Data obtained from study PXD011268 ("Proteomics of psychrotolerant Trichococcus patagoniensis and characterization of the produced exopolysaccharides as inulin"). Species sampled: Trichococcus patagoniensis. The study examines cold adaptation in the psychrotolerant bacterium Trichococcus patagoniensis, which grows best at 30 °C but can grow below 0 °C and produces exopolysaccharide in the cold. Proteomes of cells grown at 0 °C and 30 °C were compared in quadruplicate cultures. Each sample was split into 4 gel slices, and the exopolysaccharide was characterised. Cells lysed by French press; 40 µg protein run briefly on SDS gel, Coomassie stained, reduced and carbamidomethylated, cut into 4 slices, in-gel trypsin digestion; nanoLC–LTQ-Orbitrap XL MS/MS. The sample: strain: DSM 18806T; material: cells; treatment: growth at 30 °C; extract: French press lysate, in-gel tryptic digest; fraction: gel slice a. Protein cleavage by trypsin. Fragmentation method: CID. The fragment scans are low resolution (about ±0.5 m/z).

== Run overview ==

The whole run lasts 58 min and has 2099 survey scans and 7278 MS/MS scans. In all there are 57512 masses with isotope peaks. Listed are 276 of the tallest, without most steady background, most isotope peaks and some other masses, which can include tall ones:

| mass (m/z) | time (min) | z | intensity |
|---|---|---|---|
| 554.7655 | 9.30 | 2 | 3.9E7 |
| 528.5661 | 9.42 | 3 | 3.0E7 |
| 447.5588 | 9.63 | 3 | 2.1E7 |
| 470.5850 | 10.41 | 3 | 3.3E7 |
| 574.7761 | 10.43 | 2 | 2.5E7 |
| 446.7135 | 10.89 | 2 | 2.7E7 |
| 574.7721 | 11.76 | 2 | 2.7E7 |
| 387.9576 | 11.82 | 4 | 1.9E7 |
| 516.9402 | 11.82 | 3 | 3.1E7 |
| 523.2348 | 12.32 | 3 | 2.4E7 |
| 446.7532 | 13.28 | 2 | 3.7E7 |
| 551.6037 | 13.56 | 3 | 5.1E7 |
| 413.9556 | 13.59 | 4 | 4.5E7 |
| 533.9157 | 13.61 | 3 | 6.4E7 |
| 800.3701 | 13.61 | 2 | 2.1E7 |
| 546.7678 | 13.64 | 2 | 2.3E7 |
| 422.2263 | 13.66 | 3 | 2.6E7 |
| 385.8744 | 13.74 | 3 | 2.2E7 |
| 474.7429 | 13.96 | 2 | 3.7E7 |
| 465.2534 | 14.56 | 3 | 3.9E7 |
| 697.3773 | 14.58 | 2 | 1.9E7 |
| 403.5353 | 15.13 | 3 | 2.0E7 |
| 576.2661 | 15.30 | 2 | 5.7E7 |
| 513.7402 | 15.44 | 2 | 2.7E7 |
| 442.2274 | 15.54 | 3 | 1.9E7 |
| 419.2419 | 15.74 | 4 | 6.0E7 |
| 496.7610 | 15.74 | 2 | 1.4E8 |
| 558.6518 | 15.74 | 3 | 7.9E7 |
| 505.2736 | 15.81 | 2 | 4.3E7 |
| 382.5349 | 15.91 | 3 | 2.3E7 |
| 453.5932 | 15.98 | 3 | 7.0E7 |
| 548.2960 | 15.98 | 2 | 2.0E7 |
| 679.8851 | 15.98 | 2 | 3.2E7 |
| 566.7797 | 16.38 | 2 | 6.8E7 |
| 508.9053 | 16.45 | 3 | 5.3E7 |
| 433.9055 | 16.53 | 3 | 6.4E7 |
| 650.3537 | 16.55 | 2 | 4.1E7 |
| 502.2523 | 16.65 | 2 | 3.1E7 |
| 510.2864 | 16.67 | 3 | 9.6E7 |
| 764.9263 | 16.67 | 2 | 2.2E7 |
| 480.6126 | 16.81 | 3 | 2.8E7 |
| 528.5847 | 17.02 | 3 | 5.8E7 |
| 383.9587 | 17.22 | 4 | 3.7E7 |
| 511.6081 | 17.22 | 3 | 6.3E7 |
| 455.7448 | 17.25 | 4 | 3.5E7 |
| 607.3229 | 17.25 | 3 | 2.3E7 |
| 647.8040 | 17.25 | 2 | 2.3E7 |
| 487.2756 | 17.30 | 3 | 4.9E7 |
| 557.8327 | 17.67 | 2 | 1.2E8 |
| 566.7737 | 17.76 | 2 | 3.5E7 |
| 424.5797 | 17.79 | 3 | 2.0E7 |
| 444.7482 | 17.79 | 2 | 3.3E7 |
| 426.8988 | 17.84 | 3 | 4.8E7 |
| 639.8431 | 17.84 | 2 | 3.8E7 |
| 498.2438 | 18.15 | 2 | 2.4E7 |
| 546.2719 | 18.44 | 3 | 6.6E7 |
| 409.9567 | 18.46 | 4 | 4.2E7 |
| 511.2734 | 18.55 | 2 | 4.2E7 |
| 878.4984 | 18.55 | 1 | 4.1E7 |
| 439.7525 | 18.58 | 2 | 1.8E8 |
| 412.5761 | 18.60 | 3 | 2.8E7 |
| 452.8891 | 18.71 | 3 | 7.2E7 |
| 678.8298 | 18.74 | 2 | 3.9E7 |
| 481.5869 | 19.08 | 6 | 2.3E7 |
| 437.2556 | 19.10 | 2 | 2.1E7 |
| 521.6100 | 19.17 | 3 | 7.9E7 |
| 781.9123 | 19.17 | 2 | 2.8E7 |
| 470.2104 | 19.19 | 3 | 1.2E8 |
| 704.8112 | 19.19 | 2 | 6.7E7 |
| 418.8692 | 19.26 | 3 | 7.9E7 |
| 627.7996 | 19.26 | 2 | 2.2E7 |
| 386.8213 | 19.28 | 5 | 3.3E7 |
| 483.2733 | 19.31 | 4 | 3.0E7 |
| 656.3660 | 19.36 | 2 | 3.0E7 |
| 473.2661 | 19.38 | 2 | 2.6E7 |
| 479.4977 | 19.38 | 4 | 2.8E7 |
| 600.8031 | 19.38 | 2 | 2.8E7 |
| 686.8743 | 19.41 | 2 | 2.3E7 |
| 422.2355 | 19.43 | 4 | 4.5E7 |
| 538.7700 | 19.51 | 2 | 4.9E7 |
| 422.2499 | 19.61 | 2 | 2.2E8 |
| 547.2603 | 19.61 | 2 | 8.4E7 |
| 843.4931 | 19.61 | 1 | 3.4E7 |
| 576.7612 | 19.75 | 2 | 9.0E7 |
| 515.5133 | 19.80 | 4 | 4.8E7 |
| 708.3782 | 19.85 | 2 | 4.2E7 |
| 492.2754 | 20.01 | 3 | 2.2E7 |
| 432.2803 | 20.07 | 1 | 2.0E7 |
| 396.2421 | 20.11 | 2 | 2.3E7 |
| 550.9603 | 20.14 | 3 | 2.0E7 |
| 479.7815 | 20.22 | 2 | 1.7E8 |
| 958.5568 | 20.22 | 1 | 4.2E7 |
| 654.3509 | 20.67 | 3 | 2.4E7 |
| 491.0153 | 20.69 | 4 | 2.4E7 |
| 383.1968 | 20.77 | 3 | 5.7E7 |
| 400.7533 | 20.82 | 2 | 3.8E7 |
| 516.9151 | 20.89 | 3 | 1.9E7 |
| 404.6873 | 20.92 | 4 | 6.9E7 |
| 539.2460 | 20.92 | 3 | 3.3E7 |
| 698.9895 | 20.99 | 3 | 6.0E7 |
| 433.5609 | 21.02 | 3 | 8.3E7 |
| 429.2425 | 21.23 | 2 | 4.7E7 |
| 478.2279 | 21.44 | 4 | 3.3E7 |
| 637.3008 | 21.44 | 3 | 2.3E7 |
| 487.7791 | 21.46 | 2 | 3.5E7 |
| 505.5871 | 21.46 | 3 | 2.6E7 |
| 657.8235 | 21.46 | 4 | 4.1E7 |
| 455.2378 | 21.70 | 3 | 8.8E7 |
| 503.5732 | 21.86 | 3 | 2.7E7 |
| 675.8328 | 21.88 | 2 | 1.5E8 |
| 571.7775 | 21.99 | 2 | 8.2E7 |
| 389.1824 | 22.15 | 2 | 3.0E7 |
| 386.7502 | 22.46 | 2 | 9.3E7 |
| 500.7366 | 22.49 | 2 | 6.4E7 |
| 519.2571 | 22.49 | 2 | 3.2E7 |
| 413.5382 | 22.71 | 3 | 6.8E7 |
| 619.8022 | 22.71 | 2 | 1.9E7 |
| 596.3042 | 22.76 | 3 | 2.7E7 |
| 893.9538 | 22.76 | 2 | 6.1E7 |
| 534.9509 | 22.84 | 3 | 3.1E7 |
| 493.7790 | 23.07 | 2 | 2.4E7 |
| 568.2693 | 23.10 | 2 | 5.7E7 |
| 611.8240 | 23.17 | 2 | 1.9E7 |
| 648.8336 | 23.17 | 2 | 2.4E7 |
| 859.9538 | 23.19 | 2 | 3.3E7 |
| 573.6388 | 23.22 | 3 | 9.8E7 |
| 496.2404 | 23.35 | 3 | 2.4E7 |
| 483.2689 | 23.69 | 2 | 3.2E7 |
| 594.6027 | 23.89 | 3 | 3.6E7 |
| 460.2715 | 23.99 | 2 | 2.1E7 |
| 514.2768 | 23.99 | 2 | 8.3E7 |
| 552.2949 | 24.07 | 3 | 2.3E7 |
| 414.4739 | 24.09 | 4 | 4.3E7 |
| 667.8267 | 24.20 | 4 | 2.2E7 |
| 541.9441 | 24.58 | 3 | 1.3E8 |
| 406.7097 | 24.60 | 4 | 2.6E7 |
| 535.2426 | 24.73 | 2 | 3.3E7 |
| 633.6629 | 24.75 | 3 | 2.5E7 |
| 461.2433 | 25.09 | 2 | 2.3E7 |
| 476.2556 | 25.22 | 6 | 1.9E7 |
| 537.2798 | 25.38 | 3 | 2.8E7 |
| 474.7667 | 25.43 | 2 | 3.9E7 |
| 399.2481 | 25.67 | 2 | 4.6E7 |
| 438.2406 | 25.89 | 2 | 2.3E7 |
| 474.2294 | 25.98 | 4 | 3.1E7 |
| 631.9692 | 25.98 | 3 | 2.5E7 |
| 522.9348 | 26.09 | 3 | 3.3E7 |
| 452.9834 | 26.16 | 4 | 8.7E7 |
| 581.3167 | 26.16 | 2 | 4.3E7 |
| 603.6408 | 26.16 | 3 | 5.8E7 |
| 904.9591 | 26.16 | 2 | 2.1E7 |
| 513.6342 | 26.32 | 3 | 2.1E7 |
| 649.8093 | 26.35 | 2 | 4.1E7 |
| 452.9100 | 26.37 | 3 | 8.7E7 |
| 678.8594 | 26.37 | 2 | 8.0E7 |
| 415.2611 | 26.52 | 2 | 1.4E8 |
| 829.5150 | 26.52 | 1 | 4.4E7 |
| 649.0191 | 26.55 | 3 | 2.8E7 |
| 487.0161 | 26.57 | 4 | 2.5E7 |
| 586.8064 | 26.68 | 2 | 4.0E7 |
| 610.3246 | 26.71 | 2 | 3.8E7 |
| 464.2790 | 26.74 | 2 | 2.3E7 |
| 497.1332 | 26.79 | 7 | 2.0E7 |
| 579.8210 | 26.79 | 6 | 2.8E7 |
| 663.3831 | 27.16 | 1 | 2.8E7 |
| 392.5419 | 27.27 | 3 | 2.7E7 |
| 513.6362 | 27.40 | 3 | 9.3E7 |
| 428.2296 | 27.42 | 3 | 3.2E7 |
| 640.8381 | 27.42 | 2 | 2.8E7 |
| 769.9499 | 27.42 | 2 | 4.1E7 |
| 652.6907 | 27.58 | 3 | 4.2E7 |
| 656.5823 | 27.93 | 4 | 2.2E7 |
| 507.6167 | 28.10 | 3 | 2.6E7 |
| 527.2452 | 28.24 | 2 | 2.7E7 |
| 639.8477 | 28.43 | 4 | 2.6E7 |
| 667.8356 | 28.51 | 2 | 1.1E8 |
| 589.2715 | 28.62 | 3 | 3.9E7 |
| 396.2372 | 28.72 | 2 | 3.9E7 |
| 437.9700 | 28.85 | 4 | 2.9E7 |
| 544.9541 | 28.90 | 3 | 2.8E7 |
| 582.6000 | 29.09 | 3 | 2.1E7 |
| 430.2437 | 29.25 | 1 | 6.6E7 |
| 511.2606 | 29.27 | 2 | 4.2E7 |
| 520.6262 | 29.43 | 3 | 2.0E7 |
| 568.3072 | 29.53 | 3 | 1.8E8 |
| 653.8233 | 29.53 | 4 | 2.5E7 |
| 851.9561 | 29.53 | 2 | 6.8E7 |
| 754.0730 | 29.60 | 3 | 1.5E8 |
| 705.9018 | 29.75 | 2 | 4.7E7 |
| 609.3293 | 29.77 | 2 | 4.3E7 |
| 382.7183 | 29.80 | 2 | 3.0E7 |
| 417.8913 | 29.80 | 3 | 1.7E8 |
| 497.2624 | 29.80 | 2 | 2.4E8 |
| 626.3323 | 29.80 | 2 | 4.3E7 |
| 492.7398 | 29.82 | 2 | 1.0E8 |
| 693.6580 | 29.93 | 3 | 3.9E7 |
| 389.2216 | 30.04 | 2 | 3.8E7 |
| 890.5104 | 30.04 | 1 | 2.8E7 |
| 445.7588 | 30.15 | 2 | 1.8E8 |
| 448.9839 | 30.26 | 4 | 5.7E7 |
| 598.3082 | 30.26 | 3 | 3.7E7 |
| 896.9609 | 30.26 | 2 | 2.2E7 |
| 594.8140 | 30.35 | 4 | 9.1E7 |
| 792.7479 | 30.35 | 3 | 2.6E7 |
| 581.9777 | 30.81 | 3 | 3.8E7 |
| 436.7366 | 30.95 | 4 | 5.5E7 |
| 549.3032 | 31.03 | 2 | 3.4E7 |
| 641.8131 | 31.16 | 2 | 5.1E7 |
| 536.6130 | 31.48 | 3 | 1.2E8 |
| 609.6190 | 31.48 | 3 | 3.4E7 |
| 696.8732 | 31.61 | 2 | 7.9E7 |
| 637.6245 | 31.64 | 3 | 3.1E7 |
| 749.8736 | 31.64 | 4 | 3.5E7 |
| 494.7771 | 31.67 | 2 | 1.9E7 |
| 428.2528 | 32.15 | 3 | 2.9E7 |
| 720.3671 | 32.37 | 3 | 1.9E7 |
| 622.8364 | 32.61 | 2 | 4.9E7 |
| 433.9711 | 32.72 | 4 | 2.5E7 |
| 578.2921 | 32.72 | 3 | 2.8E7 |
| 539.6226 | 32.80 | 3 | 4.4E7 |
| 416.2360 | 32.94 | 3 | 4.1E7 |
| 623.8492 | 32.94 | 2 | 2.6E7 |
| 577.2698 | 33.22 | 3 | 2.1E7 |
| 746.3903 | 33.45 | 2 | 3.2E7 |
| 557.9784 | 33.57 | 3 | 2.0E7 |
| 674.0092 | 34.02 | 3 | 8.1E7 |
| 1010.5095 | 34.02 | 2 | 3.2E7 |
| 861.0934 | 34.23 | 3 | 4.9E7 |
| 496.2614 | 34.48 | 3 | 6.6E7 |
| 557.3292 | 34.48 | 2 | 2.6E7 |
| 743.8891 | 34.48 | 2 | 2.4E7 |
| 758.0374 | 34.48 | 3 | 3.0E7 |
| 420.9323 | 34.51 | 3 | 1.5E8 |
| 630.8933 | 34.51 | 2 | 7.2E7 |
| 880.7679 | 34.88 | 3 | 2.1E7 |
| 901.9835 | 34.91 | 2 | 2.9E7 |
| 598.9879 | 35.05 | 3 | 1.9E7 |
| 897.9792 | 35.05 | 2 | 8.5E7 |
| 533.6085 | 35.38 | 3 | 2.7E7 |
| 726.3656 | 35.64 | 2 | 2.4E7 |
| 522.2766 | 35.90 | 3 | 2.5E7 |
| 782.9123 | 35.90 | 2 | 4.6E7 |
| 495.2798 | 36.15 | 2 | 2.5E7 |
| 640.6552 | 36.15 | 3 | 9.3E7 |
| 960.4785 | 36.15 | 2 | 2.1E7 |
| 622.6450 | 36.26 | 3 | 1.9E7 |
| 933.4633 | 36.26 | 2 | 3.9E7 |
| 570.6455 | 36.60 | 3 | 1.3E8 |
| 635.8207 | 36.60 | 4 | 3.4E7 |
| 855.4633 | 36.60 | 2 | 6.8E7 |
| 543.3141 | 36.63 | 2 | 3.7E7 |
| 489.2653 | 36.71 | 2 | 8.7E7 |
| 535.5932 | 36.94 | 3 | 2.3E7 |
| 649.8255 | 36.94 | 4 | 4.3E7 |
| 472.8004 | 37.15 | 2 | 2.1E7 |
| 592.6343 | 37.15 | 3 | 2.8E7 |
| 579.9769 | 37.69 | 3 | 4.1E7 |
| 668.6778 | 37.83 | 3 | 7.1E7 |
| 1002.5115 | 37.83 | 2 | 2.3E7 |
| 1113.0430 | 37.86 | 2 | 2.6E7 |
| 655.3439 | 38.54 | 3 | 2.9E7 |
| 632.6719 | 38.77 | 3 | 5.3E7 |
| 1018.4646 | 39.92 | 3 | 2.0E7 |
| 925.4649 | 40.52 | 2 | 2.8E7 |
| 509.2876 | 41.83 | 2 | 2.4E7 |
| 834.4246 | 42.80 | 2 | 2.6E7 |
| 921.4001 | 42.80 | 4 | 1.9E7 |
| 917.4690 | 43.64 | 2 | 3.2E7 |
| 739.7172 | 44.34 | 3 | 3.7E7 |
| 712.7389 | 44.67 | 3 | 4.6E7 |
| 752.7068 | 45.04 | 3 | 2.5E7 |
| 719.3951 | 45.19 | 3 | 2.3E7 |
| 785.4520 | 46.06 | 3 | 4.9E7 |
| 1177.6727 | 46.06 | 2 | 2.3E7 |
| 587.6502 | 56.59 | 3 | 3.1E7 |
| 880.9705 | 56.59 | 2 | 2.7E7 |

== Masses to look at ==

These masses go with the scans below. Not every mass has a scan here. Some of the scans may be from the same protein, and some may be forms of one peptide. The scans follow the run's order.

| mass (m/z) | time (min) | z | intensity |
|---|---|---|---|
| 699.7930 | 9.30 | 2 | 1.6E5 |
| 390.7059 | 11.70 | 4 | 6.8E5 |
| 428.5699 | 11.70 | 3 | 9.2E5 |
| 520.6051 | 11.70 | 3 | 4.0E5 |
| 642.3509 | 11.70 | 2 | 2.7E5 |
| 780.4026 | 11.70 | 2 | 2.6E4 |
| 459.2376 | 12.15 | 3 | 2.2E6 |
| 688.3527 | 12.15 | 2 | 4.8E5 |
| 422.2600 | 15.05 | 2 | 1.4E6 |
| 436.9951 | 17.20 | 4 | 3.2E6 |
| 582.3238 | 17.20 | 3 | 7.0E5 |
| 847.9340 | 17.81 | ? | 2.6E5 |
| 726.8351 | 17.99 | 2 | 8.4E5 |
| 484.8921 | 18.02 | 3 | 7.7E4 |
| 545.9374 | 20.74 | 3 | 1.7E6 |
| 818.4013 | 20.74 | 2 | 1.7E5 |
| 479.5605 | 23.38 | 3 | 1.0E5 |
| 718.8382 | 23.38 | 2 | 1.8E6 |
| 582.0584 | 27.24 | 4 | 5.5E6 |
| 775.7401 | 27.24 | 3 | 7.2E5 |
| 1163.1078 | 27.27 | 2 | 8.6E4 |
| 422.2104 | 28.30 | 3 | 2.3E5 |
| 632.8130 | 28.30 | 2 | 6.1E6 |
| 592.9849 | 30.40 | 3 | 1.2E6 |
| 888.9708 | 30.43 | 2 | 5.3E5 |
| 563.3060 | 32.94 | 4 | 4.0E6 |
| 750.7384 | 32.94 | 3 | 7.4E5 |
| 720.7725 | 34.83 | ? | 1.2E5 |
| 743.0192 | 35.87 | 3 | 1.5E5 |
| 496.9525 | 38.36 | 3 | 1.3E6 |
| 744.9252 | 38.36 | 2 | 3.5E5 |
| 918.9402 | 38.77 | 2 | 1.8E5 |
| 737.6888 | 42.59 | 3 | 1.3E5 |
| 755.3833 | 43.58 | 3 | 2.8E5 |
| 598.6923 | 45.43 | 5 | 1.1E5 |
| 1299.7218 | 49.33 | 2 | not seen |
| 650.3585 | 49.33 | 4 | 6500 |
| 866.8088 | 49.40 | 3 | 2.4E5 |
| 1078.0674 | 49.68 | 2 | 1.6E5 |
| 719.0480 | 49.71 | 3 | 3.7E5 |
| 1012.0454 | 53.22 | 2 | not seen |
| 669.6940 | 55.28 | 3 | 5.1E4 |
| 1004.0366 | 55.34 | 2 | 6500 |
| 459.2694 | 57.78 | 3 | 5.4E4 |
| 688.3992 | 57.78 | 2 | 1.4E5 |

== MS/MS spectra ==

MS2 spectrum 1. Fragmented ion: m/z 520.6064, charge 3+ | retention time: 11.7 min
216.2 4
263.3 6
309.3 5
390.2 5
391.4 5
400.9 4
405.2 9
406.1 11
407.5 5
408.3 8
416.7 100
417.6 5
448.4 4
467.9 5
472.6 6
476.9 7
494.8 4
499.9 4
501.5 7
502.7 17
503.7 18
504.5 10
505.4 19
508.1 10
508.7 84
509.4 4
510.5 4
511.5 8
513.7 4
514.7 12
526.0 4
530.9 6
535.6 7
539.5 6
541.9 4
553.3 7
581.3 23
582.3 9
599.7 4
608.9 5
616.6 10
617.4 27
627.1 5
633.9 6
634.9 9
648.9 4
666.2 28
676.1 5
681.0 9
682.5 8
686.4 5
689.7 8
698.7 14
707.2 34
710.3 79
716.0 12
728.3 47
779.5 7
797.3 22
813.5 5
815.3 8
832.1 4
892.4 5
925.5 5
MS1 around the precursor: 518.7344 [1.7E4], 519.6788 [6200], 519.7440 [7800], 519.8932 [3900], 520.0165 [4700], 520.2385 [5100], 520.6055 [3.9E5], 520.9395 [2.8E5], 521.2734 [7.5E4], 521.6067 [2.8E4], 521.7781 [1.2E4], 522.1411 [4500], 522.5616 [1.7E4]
Assigned peaks:
416.7 → y7++
728.3 → b6+
707.2 → b12++ or y12-H2O++
617.4 → y5+
581.3 → b5-H2O+
698.7 → b12-H2O++
514.7 → parent-H2O+++
716.0 → y12++
582.3 → b5-H2O+ iso1
530.9 → y9++
390.2 → y3+
608.9 → y10++
Call: EVDRVESKLNNEK
Conf.: very strong, 99%

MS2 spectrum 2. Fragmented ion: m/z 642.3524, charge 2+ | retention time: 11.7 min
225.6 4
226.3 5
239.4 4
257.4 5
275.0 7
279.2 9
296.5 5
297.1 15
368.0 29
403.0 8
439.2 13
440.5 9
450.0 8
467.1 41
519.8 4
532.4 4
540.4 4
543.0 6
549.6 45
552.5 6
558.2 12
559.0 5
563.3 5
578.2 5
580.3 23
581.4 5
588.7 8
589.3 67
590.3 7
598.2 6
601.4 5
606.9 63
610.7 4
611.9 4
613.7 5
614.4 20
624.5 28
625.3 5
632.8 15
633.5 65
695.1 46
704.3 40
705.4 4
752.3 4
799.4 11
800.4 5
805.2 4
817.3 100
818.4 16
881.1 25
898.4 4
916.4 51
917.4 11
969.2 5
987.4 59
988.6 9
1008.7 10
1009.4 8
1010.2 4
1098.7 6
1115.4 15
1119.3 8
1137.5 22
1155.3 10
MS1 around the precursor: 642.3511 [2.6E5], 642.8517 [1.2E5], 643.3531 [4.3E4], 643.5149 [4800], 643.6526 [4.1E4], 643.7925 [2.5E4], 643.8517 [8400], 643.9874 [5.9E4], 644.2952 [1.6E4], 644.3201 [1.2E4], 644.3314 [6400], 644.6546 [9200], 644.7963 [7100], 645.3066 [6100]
Assigned peaks:
817.3 → y7+
589.3 → y5+
633.5 → parent-H2O++
606.9 → y11++
987.4 → y9+
916.4 → y8+
695.1 → b7+
467.1 → b5+
704.3 → y6+
368.0 → b4+
580.3 → b6+
1137.5 → b11+
818.4 → y7+ iso1
1115.4 → y10+
297.1 → b3+
439.2 → a5+
558.2 → y10++
799.4 → y7-H2O+
917.4 → y8+ iso1
279.2 → b3-H2O+
1009.4 → b10+
590.3 → y5+ iso1
275.0 → y2+
581.4 → b6+ iso1
563.3 → b6-NH3+
532.4 → y4+
705.4 → y6+ iso1
898.4 → y8-H2O+
752.3 → b8+
1010.2 → b10+ iso1
Call: APQAVIDGEKQK
Conf.: very strong, 99%

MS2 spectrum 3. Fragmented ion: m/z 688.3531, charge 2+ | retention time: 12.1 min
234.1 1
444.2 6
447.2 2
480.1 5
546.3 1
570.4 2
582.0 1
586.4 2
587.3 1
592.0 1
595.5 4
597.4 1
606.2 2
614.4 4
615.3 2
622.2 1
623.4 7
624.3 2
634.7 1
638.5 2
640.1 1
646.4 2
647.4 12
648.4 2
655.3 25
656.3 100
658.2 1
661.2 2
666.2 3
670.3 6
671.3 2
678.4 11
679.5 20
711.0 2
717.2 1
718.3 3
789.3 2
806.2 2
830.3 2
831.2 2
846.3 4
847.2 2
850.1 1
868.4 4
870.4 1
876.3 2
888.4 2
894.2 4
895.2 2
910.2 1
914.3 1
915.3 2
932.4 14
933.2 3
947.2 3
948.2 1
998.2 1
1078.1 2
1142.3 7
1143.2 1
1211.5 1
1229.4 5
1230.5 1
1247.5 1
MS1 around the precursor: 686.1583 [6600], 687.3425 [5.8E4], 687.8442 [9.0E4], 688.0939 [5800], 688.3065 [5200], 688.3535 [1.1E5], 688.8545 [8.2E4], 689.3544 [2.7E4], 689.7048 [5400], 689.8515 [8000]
Assigned peaks:
679.5 → parent-H2O++
932.4 → b8+
1142.3 → b10+
444.2 → y4+
1229.4 → b11+
933.2 → b8+ iso1
806.2 → y7+
1143.2 → b10+ iso1
1230.5 → b11+ iso1
Call: NVRAEM(ox)NTPLSK
Conf.: very strong, 99%

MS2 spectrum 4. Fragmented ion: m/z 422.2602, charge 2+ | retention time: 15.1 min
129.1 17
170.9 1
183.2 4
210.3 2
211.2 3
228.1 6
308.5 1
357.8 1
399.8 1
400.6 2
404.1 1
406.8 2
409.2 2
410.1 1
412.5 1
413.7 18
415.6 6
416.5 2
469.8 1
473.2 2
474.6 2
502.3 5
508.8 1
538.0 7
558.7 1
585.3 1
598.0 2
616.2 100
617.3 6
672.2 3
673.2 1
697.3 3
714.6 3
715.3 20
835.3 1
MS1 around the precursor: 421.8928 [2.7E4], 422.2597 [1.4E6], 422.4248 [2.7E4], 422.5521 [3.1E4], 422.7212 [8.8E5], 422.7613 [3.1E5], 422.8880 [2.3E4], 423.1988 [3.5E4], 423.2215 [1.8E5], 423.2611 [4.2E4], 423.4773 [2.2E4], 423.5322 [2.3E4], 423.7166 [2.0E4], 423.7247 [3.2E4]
Assigned peaks:
616.2 → y5+
715.3 → y6+
129.1 → y1-H2O+
617.3 → y5+ iso1
228.1 → b2+
502.3 → y4-NH3+
211.2 → b2-NH3+
697.3 → b6+
Call: KVPMQLK
Conf.: strong, 95%

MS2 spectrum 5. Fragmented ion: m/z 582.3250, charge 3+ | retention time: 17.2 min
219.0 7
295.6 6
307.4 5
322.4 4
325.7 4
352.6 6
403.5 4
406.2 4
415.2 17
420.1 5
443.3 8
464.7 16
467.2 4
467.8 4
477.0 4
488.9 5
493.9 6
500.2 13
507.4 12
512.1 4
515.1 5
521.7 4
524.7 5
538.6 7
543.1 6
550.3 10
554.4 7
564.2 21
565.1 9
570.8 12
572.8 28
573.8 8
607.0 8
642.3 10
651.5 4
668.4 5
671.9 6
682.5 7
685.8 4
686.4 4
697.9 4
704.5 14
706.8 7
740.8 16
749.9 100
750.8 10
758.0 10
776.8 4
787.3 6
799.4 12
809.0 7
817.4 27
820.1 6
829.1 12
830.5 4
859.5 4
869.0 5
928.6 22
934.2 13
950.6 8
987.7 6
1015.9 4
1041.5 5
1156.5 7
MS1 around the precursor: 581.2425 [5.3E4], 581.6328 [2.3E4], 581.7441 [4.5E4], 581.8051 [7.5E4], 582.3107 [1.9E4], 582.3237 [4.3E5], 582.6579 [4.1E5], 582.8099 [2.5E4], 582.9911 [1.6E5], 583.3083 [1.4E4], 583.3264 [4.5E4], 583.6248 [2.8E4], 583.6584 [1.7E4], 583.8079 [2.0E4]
Relative to scan 2, this peptide measures about 461.26 Da heavier. Recurring here: that scan's y6+, y7+, y9+ and y11++. Moved by the same mass: that scan's b5+ to 928.6 (b9+ here), b6+ to 1041.5 (b10+ here), b7+ to 1156.5 (b11+ here).
Assigned peaks:
749.9 → y14++
817.4 → y7+
928.6 → b9+
415.2 → b8++
464.7 → b9++
704.5 → y6+
500.2 → y14+++
799.4 → y15++ or y7-H2O+
642.3 → y12++
607.0 → y11++
1156.5 → b11+
219.0 → a2+
987.7 → y9+
671.9 → b13++
1041.5 → b10+
Call: FVSKAPQAVIDGEKQK
Conf.: very strong, 99%

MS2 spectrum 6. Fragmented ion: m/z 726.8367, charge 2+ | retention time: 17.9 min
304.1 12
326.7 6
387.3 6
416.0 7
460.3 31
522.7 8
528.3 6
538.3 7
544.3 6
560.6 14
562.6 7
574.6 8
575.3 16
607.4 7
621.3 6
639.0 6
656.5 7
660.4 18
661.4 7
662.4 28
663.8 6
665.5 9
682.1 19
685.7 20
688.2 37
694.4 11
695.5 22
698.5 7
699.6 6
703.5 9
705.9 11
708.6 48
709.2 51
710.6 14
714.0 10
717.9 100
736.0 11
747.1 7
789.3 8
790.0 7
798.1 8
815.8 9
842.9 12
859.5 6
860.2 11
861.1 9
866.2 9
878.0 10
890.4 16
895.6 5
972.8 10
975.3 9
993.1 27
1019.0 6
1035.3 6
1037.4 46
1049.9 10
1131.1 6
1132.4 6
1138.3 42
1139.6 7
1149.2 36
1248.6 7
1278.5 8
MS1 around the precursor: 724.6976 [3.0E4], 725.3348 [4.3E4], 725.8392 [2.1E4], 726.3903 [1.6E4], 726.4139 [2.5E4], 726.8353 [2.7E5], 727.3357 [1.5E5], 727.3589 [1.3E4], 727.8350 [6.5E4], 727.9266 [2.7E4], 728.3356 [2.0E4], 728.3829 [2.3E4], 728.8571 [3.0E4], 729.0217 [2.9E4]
Assigned peaks:
717.9 → parent-H2O++
1037.4 → y9+
1138.3 → y10+
688.2 → y6+
1149.2 → b11+
460.3 → y4+
993.1 → b9+
890.4 → y8+
575.3 → y5+
304.1 → y2+
860.2 → b8-H2O+
975.3 → b9-H2O+
1278.5 → b12+
789.3 → y7+
747.1 → b7-H2O+
416.0 → b4+
1132.4 → b11-NH3+
Call: ANETM(ox)TTLDGVER
Conf.: very strong, 99%

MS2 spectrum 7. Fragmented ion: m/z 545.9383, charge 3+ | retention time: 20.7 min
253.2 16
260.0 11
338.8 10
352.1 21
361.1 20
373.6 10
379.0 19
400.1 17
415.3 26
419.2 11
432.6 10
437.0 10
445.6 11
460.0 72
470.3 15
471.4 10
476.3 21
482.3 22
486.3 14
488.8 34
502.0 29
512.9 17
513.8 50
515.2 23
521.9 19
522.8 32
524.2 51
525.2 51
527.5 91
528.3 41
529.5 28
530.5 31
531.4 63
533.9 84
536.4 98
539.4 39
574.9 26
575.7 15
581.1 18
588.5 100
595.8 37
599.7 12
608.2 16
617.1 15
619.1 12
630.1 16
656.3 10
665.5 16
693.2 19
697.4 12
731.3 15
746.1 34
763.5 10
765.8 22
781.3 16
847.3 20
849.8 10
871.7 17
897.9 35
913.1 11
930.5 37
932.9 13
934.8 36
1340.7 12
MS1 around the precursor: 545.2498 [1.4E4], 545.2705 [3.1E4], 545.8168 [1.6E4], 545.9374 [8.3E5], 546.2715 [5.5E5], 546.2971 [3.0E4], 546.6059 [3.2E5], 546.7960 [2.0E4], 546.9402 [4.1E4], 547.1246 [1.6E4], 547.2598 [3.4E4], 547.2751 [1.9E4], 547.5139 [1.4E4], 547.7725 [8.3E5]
Assigned peaks:
588.5 → b11++
460.0 → y4+
531.4 → b10++
513.8 → b5+
746.1 → b7+
574.9 → y5+
847.3 → b8+
608.2 → b12-H2O++
731.3 → b14++
617.1 → b12++ or y11-H2O++
445.6 → y8++
373.6 → b7++
Call: AKANETMTTLDGVER
Conf.: very strong, 98%

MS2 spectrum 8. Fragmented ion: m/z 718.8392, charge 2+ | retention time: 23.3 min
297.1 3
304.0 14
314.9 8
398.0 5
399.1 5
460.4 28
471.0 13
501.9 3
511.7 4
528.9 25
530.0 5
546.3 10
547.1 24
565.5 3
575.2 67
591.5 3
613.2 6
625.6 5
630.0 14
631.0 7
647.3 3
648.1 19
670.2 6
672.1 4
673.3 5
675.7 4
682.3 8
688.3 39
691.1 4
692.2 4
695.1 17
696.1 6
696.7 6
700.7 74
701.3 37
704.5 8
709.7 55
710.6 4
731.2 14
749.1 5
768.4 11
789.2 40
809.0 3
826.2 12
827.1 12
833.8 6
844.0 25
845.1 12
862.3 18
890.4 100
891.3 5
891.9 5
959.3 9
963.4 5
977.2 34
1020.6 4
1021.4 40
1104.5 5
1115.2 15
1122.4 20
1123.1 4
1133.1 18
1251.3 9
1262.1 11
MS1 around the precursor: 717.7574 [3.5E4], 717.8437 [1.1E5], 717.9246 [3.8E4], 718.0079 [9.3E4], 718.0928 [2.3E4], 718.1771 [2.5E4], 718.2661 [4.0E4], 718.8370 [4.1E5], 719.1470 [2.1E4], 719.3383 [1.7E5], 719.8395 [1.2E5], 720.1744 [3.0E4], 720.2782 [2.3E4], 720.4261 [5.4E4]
Compared with scan 6, this peptide measures about 15.99 Da lighter. Recurring here: that scan's y2+, y4+, y5+, y6+, y7+ and y8+. Moved by the same mass: that scan's b9+ to 977.2, y9+ to 1021.4, y10+ to 1122.4.
Assigned peaks:
890.4 → y8+
575.2 → y5+
709.7 → parent-H2O++
1021.4 → y9+
789.2 → y7+
688.3 → y6+
977.2 → b9+
460.4 → y4+
528.9 → b5-H2O+
547.1 → b5+
1122.4 → y10+
648.1 → b6+
862.3 → b8+
1115.2 → b11-H2O+
630.0 → b6-H2O+
304.0 → y2+
731.2 → b7-H2O+
959.3 → b9-H2O+
1251.3 → y11+
314.9 → b3+
670.2 → y6-H2O+
399.1 → b4-NH3+
1104.5 → y10-H2O+
749.1 → b7+
398.0 → b4-H2O+
891.3 → y8+ iso1
297.1 → b3-H2O+
Call: ANETMTTLDGVER
Conf.: very strong, 99%

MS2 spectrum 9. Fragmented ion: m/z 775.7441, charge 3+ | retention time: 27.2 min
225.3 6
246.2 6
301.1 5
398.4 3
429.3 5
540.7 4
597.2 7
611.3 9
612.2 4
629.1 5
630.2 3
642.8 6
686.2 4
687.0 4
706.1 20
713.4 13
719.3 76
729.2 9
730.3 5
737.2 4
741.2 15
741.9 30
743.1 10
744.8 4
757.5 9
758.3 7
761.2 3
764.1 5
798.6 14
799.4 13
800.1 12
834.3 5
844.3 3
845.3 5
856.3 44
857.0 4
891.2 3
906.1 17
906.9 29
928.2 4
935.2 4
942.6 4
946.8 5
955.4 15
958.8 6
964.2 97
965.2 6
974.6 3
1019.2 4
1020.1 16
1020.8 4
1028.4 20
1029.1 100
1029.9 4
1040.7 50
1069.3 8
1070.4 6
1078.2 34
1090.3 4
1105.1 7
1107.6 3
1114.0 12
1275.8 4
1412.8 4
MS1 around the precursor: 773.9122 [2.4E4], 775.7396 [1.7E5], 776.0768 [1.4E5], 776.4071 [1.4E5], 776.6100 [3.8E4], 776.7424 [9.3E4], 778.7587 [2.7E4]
Assigned peaks:
964.2 → y17++
719.3 → y19+++
1040.7 → b19++
856.3 → y15++
1078.2 → y19++
906.9 → y16++
1028.4 → y18++
706.1 → y12++
955.4 → y17-H2O++ or y17-NH3++
741.2 → y13++
799.4 → y14++
713.4 → y19-H2O+++ or y19-NH3+++
1114.0 → y20++
729.2 → b7+
246.2 → y2+
730.3 → b7+ iso1
1090.3 → b20++
942.6 → y8+
844.3 → b8+
Call: VAVEDTNDAPAYHIQVIKDVK
Conf.: very strong, 98%

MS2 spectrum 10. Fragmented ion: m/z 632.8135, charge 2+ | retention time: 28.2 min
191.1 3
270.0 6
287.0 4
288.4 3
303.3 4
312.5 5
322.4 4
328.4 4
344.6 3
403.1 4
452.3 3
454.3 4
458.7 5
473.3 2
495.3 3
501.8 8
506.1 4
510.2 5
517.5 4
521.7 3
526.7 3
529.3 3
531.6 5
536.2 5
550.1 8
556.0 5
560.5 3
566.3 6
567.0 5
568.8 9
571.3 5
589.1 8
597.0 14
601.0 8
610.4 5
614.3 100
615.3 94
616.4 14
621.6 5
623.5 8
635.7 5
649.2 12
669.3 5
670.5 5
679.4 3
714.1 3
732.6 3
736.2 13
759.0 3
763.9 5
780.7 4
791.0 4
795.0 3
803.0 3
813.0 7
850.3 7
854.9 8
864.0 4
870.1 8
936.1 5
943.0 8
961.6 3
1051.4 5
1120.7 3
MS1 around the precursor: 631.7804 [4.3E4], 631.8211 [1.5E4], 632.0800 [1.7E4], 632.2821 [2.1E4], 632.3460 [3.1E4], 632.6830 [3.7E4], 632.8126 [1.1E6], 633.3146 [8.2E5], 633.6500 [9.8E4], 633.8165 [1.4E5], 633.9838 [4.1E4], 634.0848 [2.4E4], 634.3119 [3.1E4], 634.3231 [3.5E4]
Assigned peaks:
736.2 → y6+
623.5 → parent-H2O++
1051.4 → y9+
506.1 → y4+
Call: VNDEATEAIFR
Conf.: strong, 90%

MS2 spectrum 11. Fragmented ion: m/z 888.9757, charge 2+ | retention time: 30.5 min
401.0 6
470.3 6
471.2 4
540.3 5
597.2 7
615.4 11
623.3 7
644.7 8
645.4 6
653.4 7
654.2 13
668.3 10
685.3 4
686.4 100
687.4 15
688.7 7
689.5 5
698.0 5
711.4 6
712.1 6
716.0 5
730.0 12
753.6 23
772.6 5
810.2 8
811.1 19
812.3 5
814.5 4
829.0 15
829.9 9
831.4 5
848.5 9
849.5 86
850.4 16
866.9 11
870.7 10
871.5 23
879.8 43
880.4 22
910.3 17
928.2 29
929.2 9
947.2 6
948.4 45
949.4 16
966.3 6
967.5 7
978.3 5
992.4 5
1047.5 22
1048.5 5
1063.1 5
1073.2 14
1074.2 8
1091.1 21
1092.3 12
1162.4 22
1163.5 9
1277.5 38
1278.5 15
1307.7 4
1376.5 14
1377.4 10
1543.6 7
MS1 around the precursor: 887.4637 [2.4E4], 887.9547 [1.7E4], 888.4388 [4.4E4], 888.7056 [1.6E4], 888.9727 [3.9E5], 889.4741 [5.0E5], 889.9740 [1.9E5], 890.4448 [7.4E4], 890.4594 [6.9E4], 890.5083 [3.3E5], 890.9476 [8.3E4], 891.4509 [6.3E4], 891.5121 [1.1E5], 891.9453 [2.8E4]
Assigned peaks:
686.4 → y7+
849.5 → y8+
948.4 → y9+
879.8 → parent-H2O++
1277.5 → y12+
928.2 → b9+
753.6 → y14++
1047.5 → y10+
1162.4 → y11+
1091.1 → b10+
811.1 → b8-H2O+
910.3 → b9-H2O+
949.4 → y9+ iso1
850.4 → y8+ iso1
829.0 → b8+
687.4 → y7+ iso1
1278.5 → y12+ iso1
1073.2 → b10-H2O+
1376.5 → y13+
730.0 → b7+
1377.4 → y13+ iso1
668.3 → y7-H2O+
929.2 → b9+ iso1
1163.5 → y11+ iso1
829.9 → b8+ iso1
1074.2 → b10-H2O+ iso1
1543.6 → b15+
597.2 → b6-H2O+
688.7 → y13++
712.1 → b7-H2O+
401.0 → b4+
1048.5 → y10+ iso1
831.4 → y8-H2O+
812.3 → b8-H2O+ iso1
Call: TGIEVDDVVYPGKGLSK
Conf.: very strong, 99%

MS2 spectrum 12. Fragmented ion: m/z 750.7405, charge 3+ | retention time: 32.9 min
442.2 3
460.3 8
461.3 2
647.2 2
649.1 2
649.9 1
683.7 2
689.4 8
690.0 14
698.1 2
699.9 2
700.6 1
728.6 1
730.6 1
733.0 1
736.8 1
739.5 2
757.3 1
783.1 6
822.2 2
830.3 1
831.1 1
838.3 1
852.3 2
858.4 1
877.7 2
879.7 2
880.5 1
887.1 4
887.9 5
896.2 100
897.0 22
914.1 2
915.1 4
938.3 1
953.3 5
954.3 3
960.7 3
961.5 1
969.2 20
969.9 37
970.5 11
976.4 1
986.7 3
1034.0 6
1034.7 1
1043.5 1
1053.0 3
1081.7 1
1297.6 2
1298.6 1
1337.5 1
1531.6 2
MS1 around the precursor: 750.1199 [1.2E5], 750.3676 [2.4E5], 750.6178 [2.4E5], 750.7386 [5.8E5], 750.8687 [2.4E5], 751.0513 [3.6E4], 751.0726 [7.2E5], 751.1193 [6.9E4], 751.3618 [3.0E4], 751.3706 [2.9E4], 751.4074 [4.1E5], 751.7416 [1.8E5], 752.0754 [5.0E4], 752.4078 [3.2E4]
Assigned peaks:
896.2 → y17++
969.9 → y18++
690.0 → y13-H2O++
460.3 → b4+
689.4 → y19+++
783.1 → y15++
1034.0 → y19++
442.2 → b4-H2O+
1053.0 → b20++
461.3 → b4+ iso1
852.3 → y8+
914.1 → b18++
Call: ALKFPEAPVSEKTGSVADYIK
Conf.: very strong, 99%

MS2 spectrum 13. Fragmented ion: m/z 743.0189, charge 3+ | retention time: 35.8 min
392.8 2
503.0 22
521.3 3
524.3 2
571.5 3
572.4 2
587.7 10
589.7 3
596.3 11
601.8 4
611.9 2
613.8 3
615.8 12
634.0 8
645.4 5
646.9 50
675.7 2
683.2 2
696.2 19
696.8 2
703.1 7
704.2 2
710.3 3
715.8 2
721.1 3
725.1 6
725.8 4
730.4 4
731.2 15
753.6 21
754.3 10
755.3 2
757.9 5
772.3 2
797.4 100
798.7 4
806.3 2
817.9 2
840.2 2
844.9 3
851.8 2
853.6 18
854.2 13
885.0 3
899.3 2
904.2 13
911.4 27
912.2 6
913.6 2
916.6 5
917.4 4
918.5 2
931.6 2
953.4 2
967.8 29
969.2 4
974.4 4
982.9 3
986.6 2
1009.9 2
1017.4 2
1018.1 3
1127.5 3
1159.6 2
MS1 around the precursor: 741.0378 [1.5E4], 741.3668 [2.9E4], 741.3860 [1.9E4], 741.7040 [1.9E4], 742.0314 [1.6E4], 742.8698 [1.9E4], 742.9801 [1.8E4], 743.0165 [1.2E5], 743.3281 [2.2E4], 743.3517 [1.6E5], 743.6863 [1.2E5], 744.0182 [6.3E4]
Assigned peaks:
797.4 → y14++
646.9 → y11++
967.8 → y17++
911.4 → y16++
696.2 → y12++
854.2 → y15++
615.8 → b11-H2O++
596.3 → y10++
587.7 → y10-H2O++ or y10-NH3++
754.3 → y13++
521.3 → b4+
Call: EYLDLSDVTPDELAEKM(ox)SR
Conf.: strong, 90%

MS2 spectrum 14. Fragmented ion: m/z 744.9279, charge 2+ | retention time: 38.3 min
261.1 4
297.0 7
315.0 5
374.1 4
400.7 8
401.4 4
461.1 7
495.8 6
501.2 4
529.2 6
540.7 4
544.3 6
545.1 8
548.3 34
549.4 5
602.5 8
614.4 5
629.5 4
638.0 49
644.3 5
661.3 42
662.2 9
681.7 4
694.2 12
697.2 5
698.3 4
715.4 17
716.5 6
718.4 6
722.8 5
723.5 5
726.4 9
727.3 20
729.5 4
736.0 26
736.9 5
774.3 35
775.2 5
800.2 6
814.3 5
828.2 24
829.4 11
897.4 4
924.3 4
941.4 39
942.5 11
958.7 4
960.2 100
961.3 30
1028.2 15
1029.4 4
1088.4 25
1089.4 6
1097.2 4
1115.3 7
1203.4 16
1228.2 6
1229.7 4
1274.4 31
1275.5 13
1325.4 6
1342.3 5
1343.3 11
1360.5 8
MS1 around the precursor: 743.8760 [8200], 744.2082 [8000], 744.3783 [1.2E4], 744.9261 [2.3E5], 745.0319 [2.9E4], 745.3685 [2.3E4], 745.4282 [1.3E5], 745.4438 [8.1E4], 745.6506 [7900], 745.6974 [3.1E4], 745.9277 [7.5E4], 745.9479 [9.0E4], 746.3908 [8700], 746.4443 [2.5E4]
Assigned peaks:
960.2 → y8+
638.0 → y11++
661.3 → y6+
941.4 → b8+
774.3 → y7+
548.3 → y5+
1274.4 → y11+
961.3 → y8+ iso1
736.0 → parent-H2O++
1088.4 → y9+
828.2 → b7+
1203.4 → y10+
1028.2 → b9+
1275.5 → y11+ iso1
694.2 → y12++
942.5 → b8+ iso1
662.2 → y6+ iso1
545.1 → y9++
400.7 → b4+
1115.3 → b10+
461.1 → y4+
529.2 → b5+
1089.4 → y9+ iso1
1325.4 → b12-NH3+
1342.3 → b12+
697.2 → b6-H2O+
775.2 → y7+ iso1
549.4 → y5+ iso1
501.2 → a5+
374.1 → y3+
924.3 → b8-NH3+
1029.4 → b9+ iso1
Call: TIADKWILSSLNK
Conf.: very strong, 99%

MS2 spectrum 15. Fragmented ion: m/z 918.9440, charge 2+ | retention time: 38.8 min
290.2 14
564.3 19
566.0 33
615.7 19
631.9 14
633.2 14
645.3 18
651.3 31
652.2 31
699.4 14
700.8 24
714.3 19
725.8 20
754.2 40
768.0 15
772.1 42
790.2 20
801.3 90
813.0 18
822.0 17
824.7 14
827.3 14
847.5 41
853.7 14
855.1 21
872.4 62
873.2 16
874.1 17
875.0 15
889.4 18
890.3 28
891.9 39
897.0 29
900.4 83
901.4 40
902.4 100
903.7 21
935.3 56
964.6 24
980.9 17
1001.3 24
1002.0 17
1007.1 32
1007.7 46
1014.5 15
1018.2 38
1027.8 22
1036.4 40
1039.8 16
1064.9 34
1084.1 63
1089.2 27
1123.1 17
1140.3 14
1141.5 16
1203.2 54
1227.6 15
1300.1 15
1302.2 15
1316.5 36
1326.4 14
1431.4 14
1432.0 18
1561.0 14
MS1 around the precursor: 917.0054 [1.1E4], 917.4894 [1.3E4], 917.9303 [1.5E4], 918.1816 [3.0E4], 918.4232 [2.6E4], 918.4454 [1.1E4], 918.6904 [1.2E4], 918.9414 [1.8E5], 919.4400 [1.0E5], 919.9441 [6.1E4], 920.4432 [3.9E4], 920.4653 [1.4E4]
Assigned peaks:
902.4 → y8+
801.3 → y7+
935.3 → b8+
1036.4 → b9+
1316.5 → y12+
1001.3 → y9+
Call: EYLDLSDVTPDELAEK
Conf.: strong, 90%

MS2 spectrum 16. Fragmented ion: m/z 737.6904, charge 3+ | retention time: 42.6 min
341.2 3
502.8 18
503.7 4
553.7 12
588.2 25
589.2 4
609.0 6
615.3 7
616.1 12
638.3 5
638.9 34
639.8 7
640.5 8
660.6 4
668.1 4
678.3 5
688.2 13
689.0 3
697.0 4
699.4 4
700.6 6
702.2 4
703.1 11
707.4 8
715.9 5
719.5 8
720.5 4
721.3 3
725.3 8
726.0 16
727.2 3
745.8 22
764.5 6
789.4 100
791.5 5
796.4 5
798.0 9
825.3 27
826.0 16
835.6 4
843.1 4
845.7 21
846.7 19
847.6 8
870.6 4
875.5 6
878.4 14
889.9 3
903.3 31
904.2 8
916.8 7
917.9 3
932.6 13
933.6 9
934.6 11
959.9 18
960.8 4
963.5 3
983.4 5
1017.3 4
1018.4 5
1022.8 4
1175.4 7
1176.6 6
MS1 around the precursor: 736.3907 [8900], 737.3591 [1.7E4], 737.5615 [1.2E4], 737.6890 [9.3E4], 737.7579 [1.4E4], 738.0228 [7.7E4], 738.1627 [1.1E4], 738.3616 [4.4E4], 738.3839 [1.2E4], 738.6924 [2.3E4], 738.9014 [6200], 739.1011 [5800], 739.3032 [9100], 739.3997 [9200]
Against scan 13, this peptide measures about 15.99 Da lighter. Moved by the same mass, divided by the ion's charge: scan 13's y10++ to 588.2, y11++ to 638.9, y12++ to 688.2, y14++ to 789.4, y16++ to 903.3.
Assigned peaks:
789.4 → y14++
638.9 → y11++
903.3 → y16++
588.2 → y10++
745.8 → y13++ or b13++
845.7 → y15++ or b15++
959.9 → y17++
688.2 → y12++
1175.4 → y10+
1176.6 → y10+ iso1
963.5 → y8+
Call: EYLDLSDVTPDELAEKMSR
Conf.: very strong, 99%

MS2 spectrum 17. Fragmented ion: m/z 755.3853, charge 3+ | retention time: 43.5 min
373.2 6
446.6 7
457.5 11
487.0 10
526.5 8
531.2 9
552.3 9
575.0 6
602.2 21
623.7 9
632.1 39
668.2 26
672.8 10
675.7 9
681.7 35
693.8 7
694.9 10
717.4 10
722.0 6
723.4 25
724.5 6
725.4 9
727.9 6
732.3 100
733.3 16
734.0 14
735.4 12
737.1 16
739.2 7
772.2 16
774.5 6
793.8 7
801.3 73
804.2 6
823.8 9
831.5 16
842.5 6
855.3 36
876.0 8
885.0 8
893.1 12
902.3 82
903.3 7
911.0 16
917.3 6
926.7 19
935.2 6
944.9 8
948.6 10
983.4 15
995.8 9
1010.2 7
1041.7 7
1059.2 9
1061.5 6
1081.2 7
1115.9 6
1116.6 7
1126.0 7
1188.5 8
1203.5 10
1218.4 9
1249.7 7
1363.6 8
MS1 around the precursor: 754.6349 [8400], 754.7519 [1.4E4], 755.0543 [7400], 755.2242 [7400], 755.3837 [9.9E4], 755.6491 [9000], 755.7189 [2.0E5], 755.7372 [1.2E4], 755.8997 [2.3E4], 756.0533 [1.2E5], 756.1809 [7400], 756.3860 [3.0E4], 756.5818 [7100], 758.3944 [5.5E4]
Assigned peaks:
732.3 → b12++
902.3 → y8+
801.3 → y7+
632.1 → b10++
681.7 → b11++
723.4 → b12-H2O++
602.2 → y11++
983.4 → y17++ or y9-H2O+
1203.5 → y11+
672.8 → b11-H2O++
948.6 → b7+
531.2 → b8++
903.3 → y8+ iso1
1116.6 → y10+
575.0 → b9++
1061.5 → b8+
Call: WLKEYLDLSDVTPDELAEK
Conf.: very strong, 99%

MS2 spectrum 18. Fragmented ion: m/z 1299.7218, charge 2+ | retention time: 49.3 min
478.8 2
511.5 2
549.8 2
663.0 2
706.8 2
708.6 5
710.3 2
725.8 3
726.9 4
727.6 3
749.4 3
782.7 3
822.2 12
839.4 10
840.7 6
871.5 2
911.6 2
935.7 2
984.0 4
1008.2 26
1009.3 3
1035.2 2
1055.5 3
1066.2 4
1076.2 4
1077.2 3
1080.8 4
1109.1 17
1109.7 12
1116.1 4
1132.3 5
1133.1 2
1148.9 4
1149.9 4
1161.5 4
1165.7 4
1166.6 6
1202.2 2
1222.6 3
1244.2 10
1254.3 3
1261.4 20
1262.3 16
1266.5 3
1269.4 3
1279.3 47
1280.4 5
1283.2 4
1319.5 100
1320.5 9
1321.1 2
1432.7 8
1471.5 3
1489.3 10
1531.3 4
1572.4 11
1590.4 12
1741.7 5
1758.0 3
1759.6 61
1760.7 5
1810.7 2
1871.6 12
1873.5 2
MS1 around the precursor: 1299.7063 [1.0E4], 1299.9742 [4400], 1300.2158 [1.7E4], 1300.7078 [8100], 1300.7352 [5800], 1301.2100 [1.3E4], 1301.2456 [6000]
Assigned peaks:
1319.5 → y13+
1759.6 → y17+
1279.3 → b11+
1008.2 → y10+
1261.4 → b11-H2O+
1871.6 → b17+
1590.4 → b14+
822.2 → b7-NH3+ or y8-H2O+
1572.4 → b14-H2O+
1489.3 → b13+
839.4 → b7+
1320.5 → y13+ iso1
1432.7 → y14+
1760.7 → y17+ iso1
1280.4 → b11+ iso1
1161.5 → y22++
1471.5 → b13-H2O+
1009.3 → y10+ iso1
1222.6 → y12+
725.8 → b6+
Call: IYGYDNLPETLPITPALPTALTPK
Conf.: strong, 90%

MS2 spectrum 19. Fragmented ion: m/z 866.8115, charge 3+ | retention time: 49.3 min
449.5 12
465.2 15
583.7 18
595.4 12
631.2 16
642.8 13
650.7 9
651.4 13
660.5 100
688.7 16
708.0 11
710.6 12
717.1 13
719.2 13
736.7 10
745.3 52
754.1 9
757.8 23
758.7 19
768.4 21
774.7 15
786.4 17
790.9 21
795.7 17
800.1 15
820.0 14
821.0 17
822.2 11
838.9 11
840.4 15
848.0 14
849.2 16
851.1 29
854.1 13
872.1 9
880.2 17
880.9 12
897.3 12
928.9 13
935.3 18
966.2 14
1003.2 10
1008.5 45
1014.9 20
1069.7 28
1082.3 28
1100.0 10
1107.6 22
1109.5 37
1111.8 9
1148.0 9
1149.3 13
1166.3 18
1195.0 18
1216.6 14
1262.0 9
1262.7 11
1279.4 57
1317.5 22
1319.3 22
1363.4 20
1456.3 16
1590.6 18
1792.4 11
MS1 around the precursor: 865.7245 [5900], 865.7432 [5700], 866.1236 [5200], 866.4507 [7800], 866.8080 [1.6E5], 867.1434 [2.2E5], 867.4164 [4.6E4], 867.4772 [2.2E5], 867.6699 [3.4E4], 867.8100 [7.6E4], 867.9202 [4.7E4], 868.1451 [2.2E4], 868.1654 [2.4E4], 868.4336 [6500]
The same neutral mass as scan 18, at another charge and at about the same time. Recurring here: that scan's b11+, b14+ and y10+.
Assigned peaks:
660.5 → y13++
1279.4 → b11+
745.3 → b13++
1008.5 → y10+
1109.5 → y11+
1590.6 → b14+
1166.3 → b10+
795.7 → b14++
688.7 → b12++
840.4 → y8+
651.4 → y13-H2O++
717.1 → y14++
880.9 → y17++
Call: IYGYDNLPETLPITPALPTALTPK
Conf.: strong, 90%

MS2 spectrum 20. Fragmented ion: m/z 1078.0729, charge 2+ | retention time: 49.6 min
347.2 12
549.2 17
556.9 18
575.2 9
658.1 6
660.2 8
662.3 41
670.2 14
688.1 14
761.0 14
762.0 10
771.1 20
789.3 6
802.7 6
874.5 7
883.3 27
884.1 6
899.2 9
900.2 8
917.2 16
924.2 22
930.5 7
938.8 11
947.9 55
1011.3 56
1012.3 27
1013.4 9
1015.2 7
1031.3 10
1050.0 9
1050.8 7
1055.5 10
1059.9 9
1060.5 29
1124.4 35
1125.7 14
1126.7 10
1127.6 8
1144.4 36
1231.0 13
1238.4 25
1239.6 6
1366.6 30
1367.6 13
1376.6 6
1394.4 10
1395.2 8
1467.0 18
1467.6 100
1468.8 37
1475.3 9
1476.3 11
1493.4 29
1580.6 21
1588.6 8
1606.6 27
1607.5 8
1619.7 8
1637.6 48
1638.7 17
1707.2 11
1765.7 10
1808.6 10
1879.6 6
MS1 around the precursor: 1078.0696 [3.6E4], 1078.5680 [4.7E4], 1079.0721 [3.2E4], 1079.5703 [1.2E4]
Assigned peaks:
1467.6 → y13+
1011.3 → y9+
947.9 → y18++
1637.6 → y15+
662.3 → y6+
1468.8 → y13+ iso1
1144.4 → b11+
1124.4 → y10+
1366.6 → y12+
1493.4 → b14+
1012.3 → y9+ iso1
1606.6 → b15+
883.3 → y17++
1238.4 → y11+
924.2 → y8+
1580.6 → y14+
771.1 → b8-H2O+
556.9 → b6-H2O+
1638.7 → y15+ iso1
549.2 → y5+
917.2 → b9+
688.1 → b7+
670.2 → b7-H2O+
1367.6 → y12+ iso1
347.2 → y3+
938.8 → y18-H2O++
1031.3 → b10+
1394.4 → b13+
1765.7 → y17+
1808.6 → b17+
575.2 → b6+
899.2 → b9-H2O+
660.2 → a7+
1619.7 → y15-H2O+
1607.5 → b15+ iso1
1588.6 → b15-H2O+
1395.2 → b13+ iso1
874.5 → y17-H2O++
1879.6 → b18+
789.3 → b8+
1376.6 → b13-H2O+
Call: FLEGAGLTQNISYVLTTAEK
Conf.: very strong, 99%

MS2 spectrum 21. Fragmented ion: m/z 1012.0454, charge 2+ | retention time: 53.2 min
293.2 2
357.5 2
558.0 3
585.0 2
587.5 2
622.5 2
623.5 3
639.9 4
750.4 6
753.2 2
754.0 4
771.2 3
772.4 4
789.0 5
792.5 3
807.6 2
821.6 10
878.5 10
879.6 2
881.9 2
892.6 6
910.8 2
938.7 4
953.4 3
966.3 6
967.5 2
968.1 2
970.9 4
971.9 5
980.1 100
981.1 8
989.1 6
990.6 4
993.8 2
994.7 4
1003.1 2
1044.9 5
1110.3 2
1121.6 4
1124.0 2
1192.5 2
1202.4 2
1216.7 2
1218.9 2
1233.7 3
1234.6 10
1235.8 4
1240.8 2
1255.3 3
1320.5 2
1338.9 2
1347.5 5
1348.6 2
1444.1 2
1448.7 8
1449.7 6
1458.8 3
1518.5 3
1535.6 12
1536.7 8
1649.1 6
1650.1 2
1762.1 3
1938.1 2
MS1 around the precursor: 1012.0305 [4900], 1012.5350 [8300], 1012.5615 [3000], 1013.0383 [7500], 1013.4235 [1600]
Assigned peaks:
1535.6 → y14+
821.6 → y7+
1234.6 → y11+
1536.7 → y14+ iso1
1448.7 → y13+
1649.1 → y15+
892.6 → y8+
750.4 → y6+
1449.7 → y13+ iso1
1347.5 → y12+
1121.6 → y10+
772.4 → b7-NH3+
1762.1 → y16+
558.0 → b5-NH3+
1348.6 → y12+ iso1
587.5 → y5+
1650.1 → y15+ iso1
1216.7 → y11-H2O+
Call: M(ox)NLLSTLLDNAAYNVARK
Conf.: very strong, 99%

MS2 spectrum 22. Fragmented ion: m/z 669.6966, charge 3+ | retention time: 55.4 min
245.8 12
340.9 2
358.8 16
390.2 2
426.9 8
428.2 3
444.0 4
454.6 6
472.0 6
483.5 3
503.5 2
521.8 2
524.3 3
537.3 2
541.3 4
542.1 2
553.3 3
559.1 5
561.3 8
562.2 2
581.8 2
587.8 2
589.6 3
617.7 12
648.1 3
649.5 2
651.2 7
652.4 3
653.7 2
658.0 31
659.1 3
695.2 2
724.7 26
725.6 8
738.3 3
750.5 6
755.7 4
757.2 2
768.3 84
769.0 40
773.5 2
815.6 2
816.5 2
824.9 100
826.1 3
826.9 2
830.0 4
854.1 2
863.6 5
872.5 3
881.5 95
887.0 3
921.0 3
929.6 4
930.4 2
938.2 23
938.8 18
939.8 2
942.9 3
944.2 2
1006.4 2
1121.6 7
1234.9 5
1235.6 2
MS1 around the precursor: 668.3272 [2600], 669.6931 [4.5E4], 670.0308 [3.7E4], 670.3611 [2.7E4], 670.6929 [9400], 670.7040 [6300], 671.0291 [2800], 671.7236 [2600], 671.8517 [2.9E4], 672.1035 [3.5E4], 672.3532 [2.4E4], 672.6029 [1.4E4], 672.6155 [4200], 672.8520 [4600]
Assigned peaks:
824.9 → y15++
881.5 → y16++
768.3 → y14++
724.7 → y13++
938.2 → y17++
358.8 → b3+
617.7 → y11++
245.8 → b2+
561.3 → y10++
1121.6 → y10+
472.0 → b4+
559.1 → b5+
503.5 → y9++
1006.4 → y9+
Call: MNLLSTLLDNAAYNVARK
Conf.: very strong, 99%

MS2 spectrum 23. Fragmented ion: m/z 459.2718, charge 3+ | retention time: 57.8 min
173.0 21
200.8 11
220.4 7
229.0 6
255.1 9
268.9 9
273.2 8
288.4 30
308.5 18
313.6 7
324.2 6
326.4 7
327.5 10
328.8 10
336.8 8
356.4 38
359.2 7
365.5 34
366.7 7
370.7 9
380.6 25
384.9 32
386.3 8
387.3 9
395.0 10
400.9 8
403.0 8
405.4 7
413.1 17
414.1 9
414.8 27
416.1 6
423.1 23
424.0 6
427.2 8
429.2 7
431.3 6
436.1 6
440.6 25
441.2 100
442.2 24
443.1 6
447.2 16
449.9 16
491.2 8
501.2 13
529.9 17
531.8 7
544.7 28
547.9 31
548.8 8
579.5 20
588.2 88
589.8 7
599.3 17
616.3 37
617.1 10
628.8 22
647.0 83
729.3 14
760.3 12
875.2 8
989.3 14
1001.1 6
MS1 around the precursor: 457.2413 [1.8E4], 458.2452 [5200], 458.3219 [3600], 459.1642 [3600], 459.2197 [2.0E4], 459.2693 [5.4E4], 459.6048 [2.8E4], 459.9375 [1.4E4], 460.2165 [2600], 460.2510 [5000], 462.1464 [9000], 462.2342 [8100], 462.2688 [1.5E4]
Assigned peaks:
588.2 → y10++
647.0 → b6+
616.3 → y5+
365.5 → y6++
384.9 → b4+
547.9 → b5+
544.7 → b10++
414.8 → y7++
380.6 → b7++
173.0 → a2+
308.5 → y5++
729.3 → y6+
989.3 → b9+
501.2 → y4+
760.3 → b7+
200.8 → b2+
387.3 → y3+
875.2 → b8+
548.8 → b5+ iso1
531.8 → y9++
429.2 → b8-H2O++
324.2 → b6++
Call: SILAYVLDNVLR
Conf.: very strong, 99%

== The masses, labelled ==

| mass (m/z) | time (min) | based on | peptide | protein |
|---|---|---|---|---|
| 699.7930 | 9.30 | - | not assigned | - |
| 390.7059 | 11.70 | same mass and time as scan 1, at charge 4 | EVDRVESKLNNEK | valS |
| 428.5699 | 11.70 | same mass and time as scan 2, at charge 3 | APQAVIDGEKQK | valS |
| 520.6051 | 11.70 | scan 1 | EVDRVESKLNNEK | valS |
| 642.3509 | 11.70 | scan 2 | APQAVIDGEKQK | valS |
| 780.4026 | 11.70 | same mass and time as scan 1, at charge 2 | EVDRVESKLNNEK | valS |
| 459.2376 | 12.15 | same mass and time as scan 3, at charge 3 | NVRAEM(ox)NTPLSK | valS |
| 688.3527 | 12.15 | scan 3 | NVRAEM(ox)NTPLSK | valS |
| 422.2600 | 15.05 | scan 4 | KVPMQLK | valS |
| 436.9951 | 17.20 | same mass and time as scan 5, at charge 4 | FVSKAPQAVIDGEKQK | valS |
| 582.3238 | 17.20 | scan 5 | FVSKAPQAVIDGEKQK | valS |
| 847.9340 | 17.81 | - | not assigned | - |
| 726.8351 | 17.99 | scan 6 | ANETM(ox)TTLDGVER | pheT |
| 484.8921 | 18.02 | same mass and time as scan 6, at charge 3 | ANETM(ox)TTLDGVER | pheT |
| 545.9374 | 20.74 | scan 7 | AKANETMTTLDGVER | pheT |
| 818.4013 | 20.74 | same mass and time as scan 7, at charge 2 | AKANETMTTLDGVER | pheT |
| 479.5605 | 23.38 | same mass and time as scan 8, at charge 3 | ANETMTTLDGVER | pheT |
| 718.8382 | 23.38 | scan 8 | ANETMTTLDGVER | pheT |
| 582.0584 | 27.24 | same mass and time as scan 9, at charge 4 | VAVEDTNDAPAYHIQVIKDVK | pheT |
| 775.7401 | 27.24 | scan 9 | VAVEDTNDAPAYHIQVIKDVK | pheT |
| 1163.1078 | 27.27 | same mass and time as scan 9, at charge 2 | VAVEDTNDAPAYHIQVIKDVK | pheT |
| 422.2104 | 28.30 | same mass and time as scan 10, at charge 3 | VNDEATEAIFR | valS |
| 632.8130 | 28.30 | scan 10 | VNDEATEAIFR | valS |
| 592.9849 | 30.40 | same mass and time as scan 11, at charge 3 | TGIEVDDVVYPGKGLSK | pheT |
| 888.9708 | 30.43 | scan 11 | TGIEVDDVVYPGKGLSK | pheT |
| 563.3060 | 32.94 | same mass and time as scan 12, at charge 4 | ALKFPEAPVSEKTGSVADYIK | pheT |
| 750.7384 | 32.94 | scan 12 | ALKFPEAPVSEKTGSVADYIK | pheT |
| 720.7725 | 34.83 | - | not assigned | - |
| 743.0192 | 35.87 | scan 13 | EYLDLSDVTPDELAEKM(ox)SR | pheT |
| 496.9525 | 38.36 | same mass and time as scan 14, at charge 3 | TIADKWILSSLNK | valS |
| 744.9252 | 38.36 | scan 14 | TIADKWILSSLNK | valS |
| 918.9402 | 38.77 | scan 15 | EYLDLSDVTPDELAEK | pheT |
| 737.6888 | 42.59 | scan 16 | EYLDLSDVTPDELAEKMSR | pheT |
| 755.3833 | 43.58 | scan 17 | WLKEYLDLSDVTPDELAEK | pheT |
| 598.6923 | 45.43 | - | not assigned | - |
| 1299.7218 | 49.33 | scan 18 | IYGYDNLPETLPITPALPTALTPK | pheT |
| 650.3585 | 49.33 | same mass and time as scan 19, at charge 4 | IYGYDNLPETLPITPALPTALTPK | pheT |
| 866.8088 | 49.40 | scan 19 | IYGYDNLPETLPITPALPTALTPK | pheT |
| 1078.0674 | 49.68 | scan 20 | FLEGAGLTQNISYVLTTAEK | pheT |
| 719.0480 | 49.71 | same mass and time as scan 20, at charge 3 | FLEGAGLTQNISYVLTTAEK | pheT |
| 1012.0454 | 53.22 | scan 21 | M(ox)NLLSTLLDNAAYNVARK | pheT |
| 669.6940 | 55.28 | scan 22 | MNLLSTLLDNAAYNVARK | pheT |
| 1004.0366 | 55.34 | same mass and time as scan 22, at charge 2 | MNLLSTLLDNAAYNVARK | pheT |
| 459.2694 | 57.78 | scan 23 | SILAYVLDNVLR | valS |
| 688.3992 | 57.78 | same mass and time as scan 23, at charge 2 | SILAYVLDNVLR | valS |

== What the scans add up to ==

- Scans 1, 2, 3, 4, 5, 10, 14 and 23: 8 peptides of Valine--tRNA ligase (valS, A0A2T5IR62). These scans cover residues 604-616, 670-681, 738-767 and 831-859 of its 882 residues.
- Scans 6, 7, 8, 9, 11, 12, 13, 15, 16, 17, 18, 19, 20, 21 and 22: 11 peptides of Phenylalanine--tRNA ligase beta subunit (pheT, A0A2T5IKM8). These scans cover residues 7-45, 193-234, 290-304, 476-499, 509-528 and 555-572 of its 804 residues.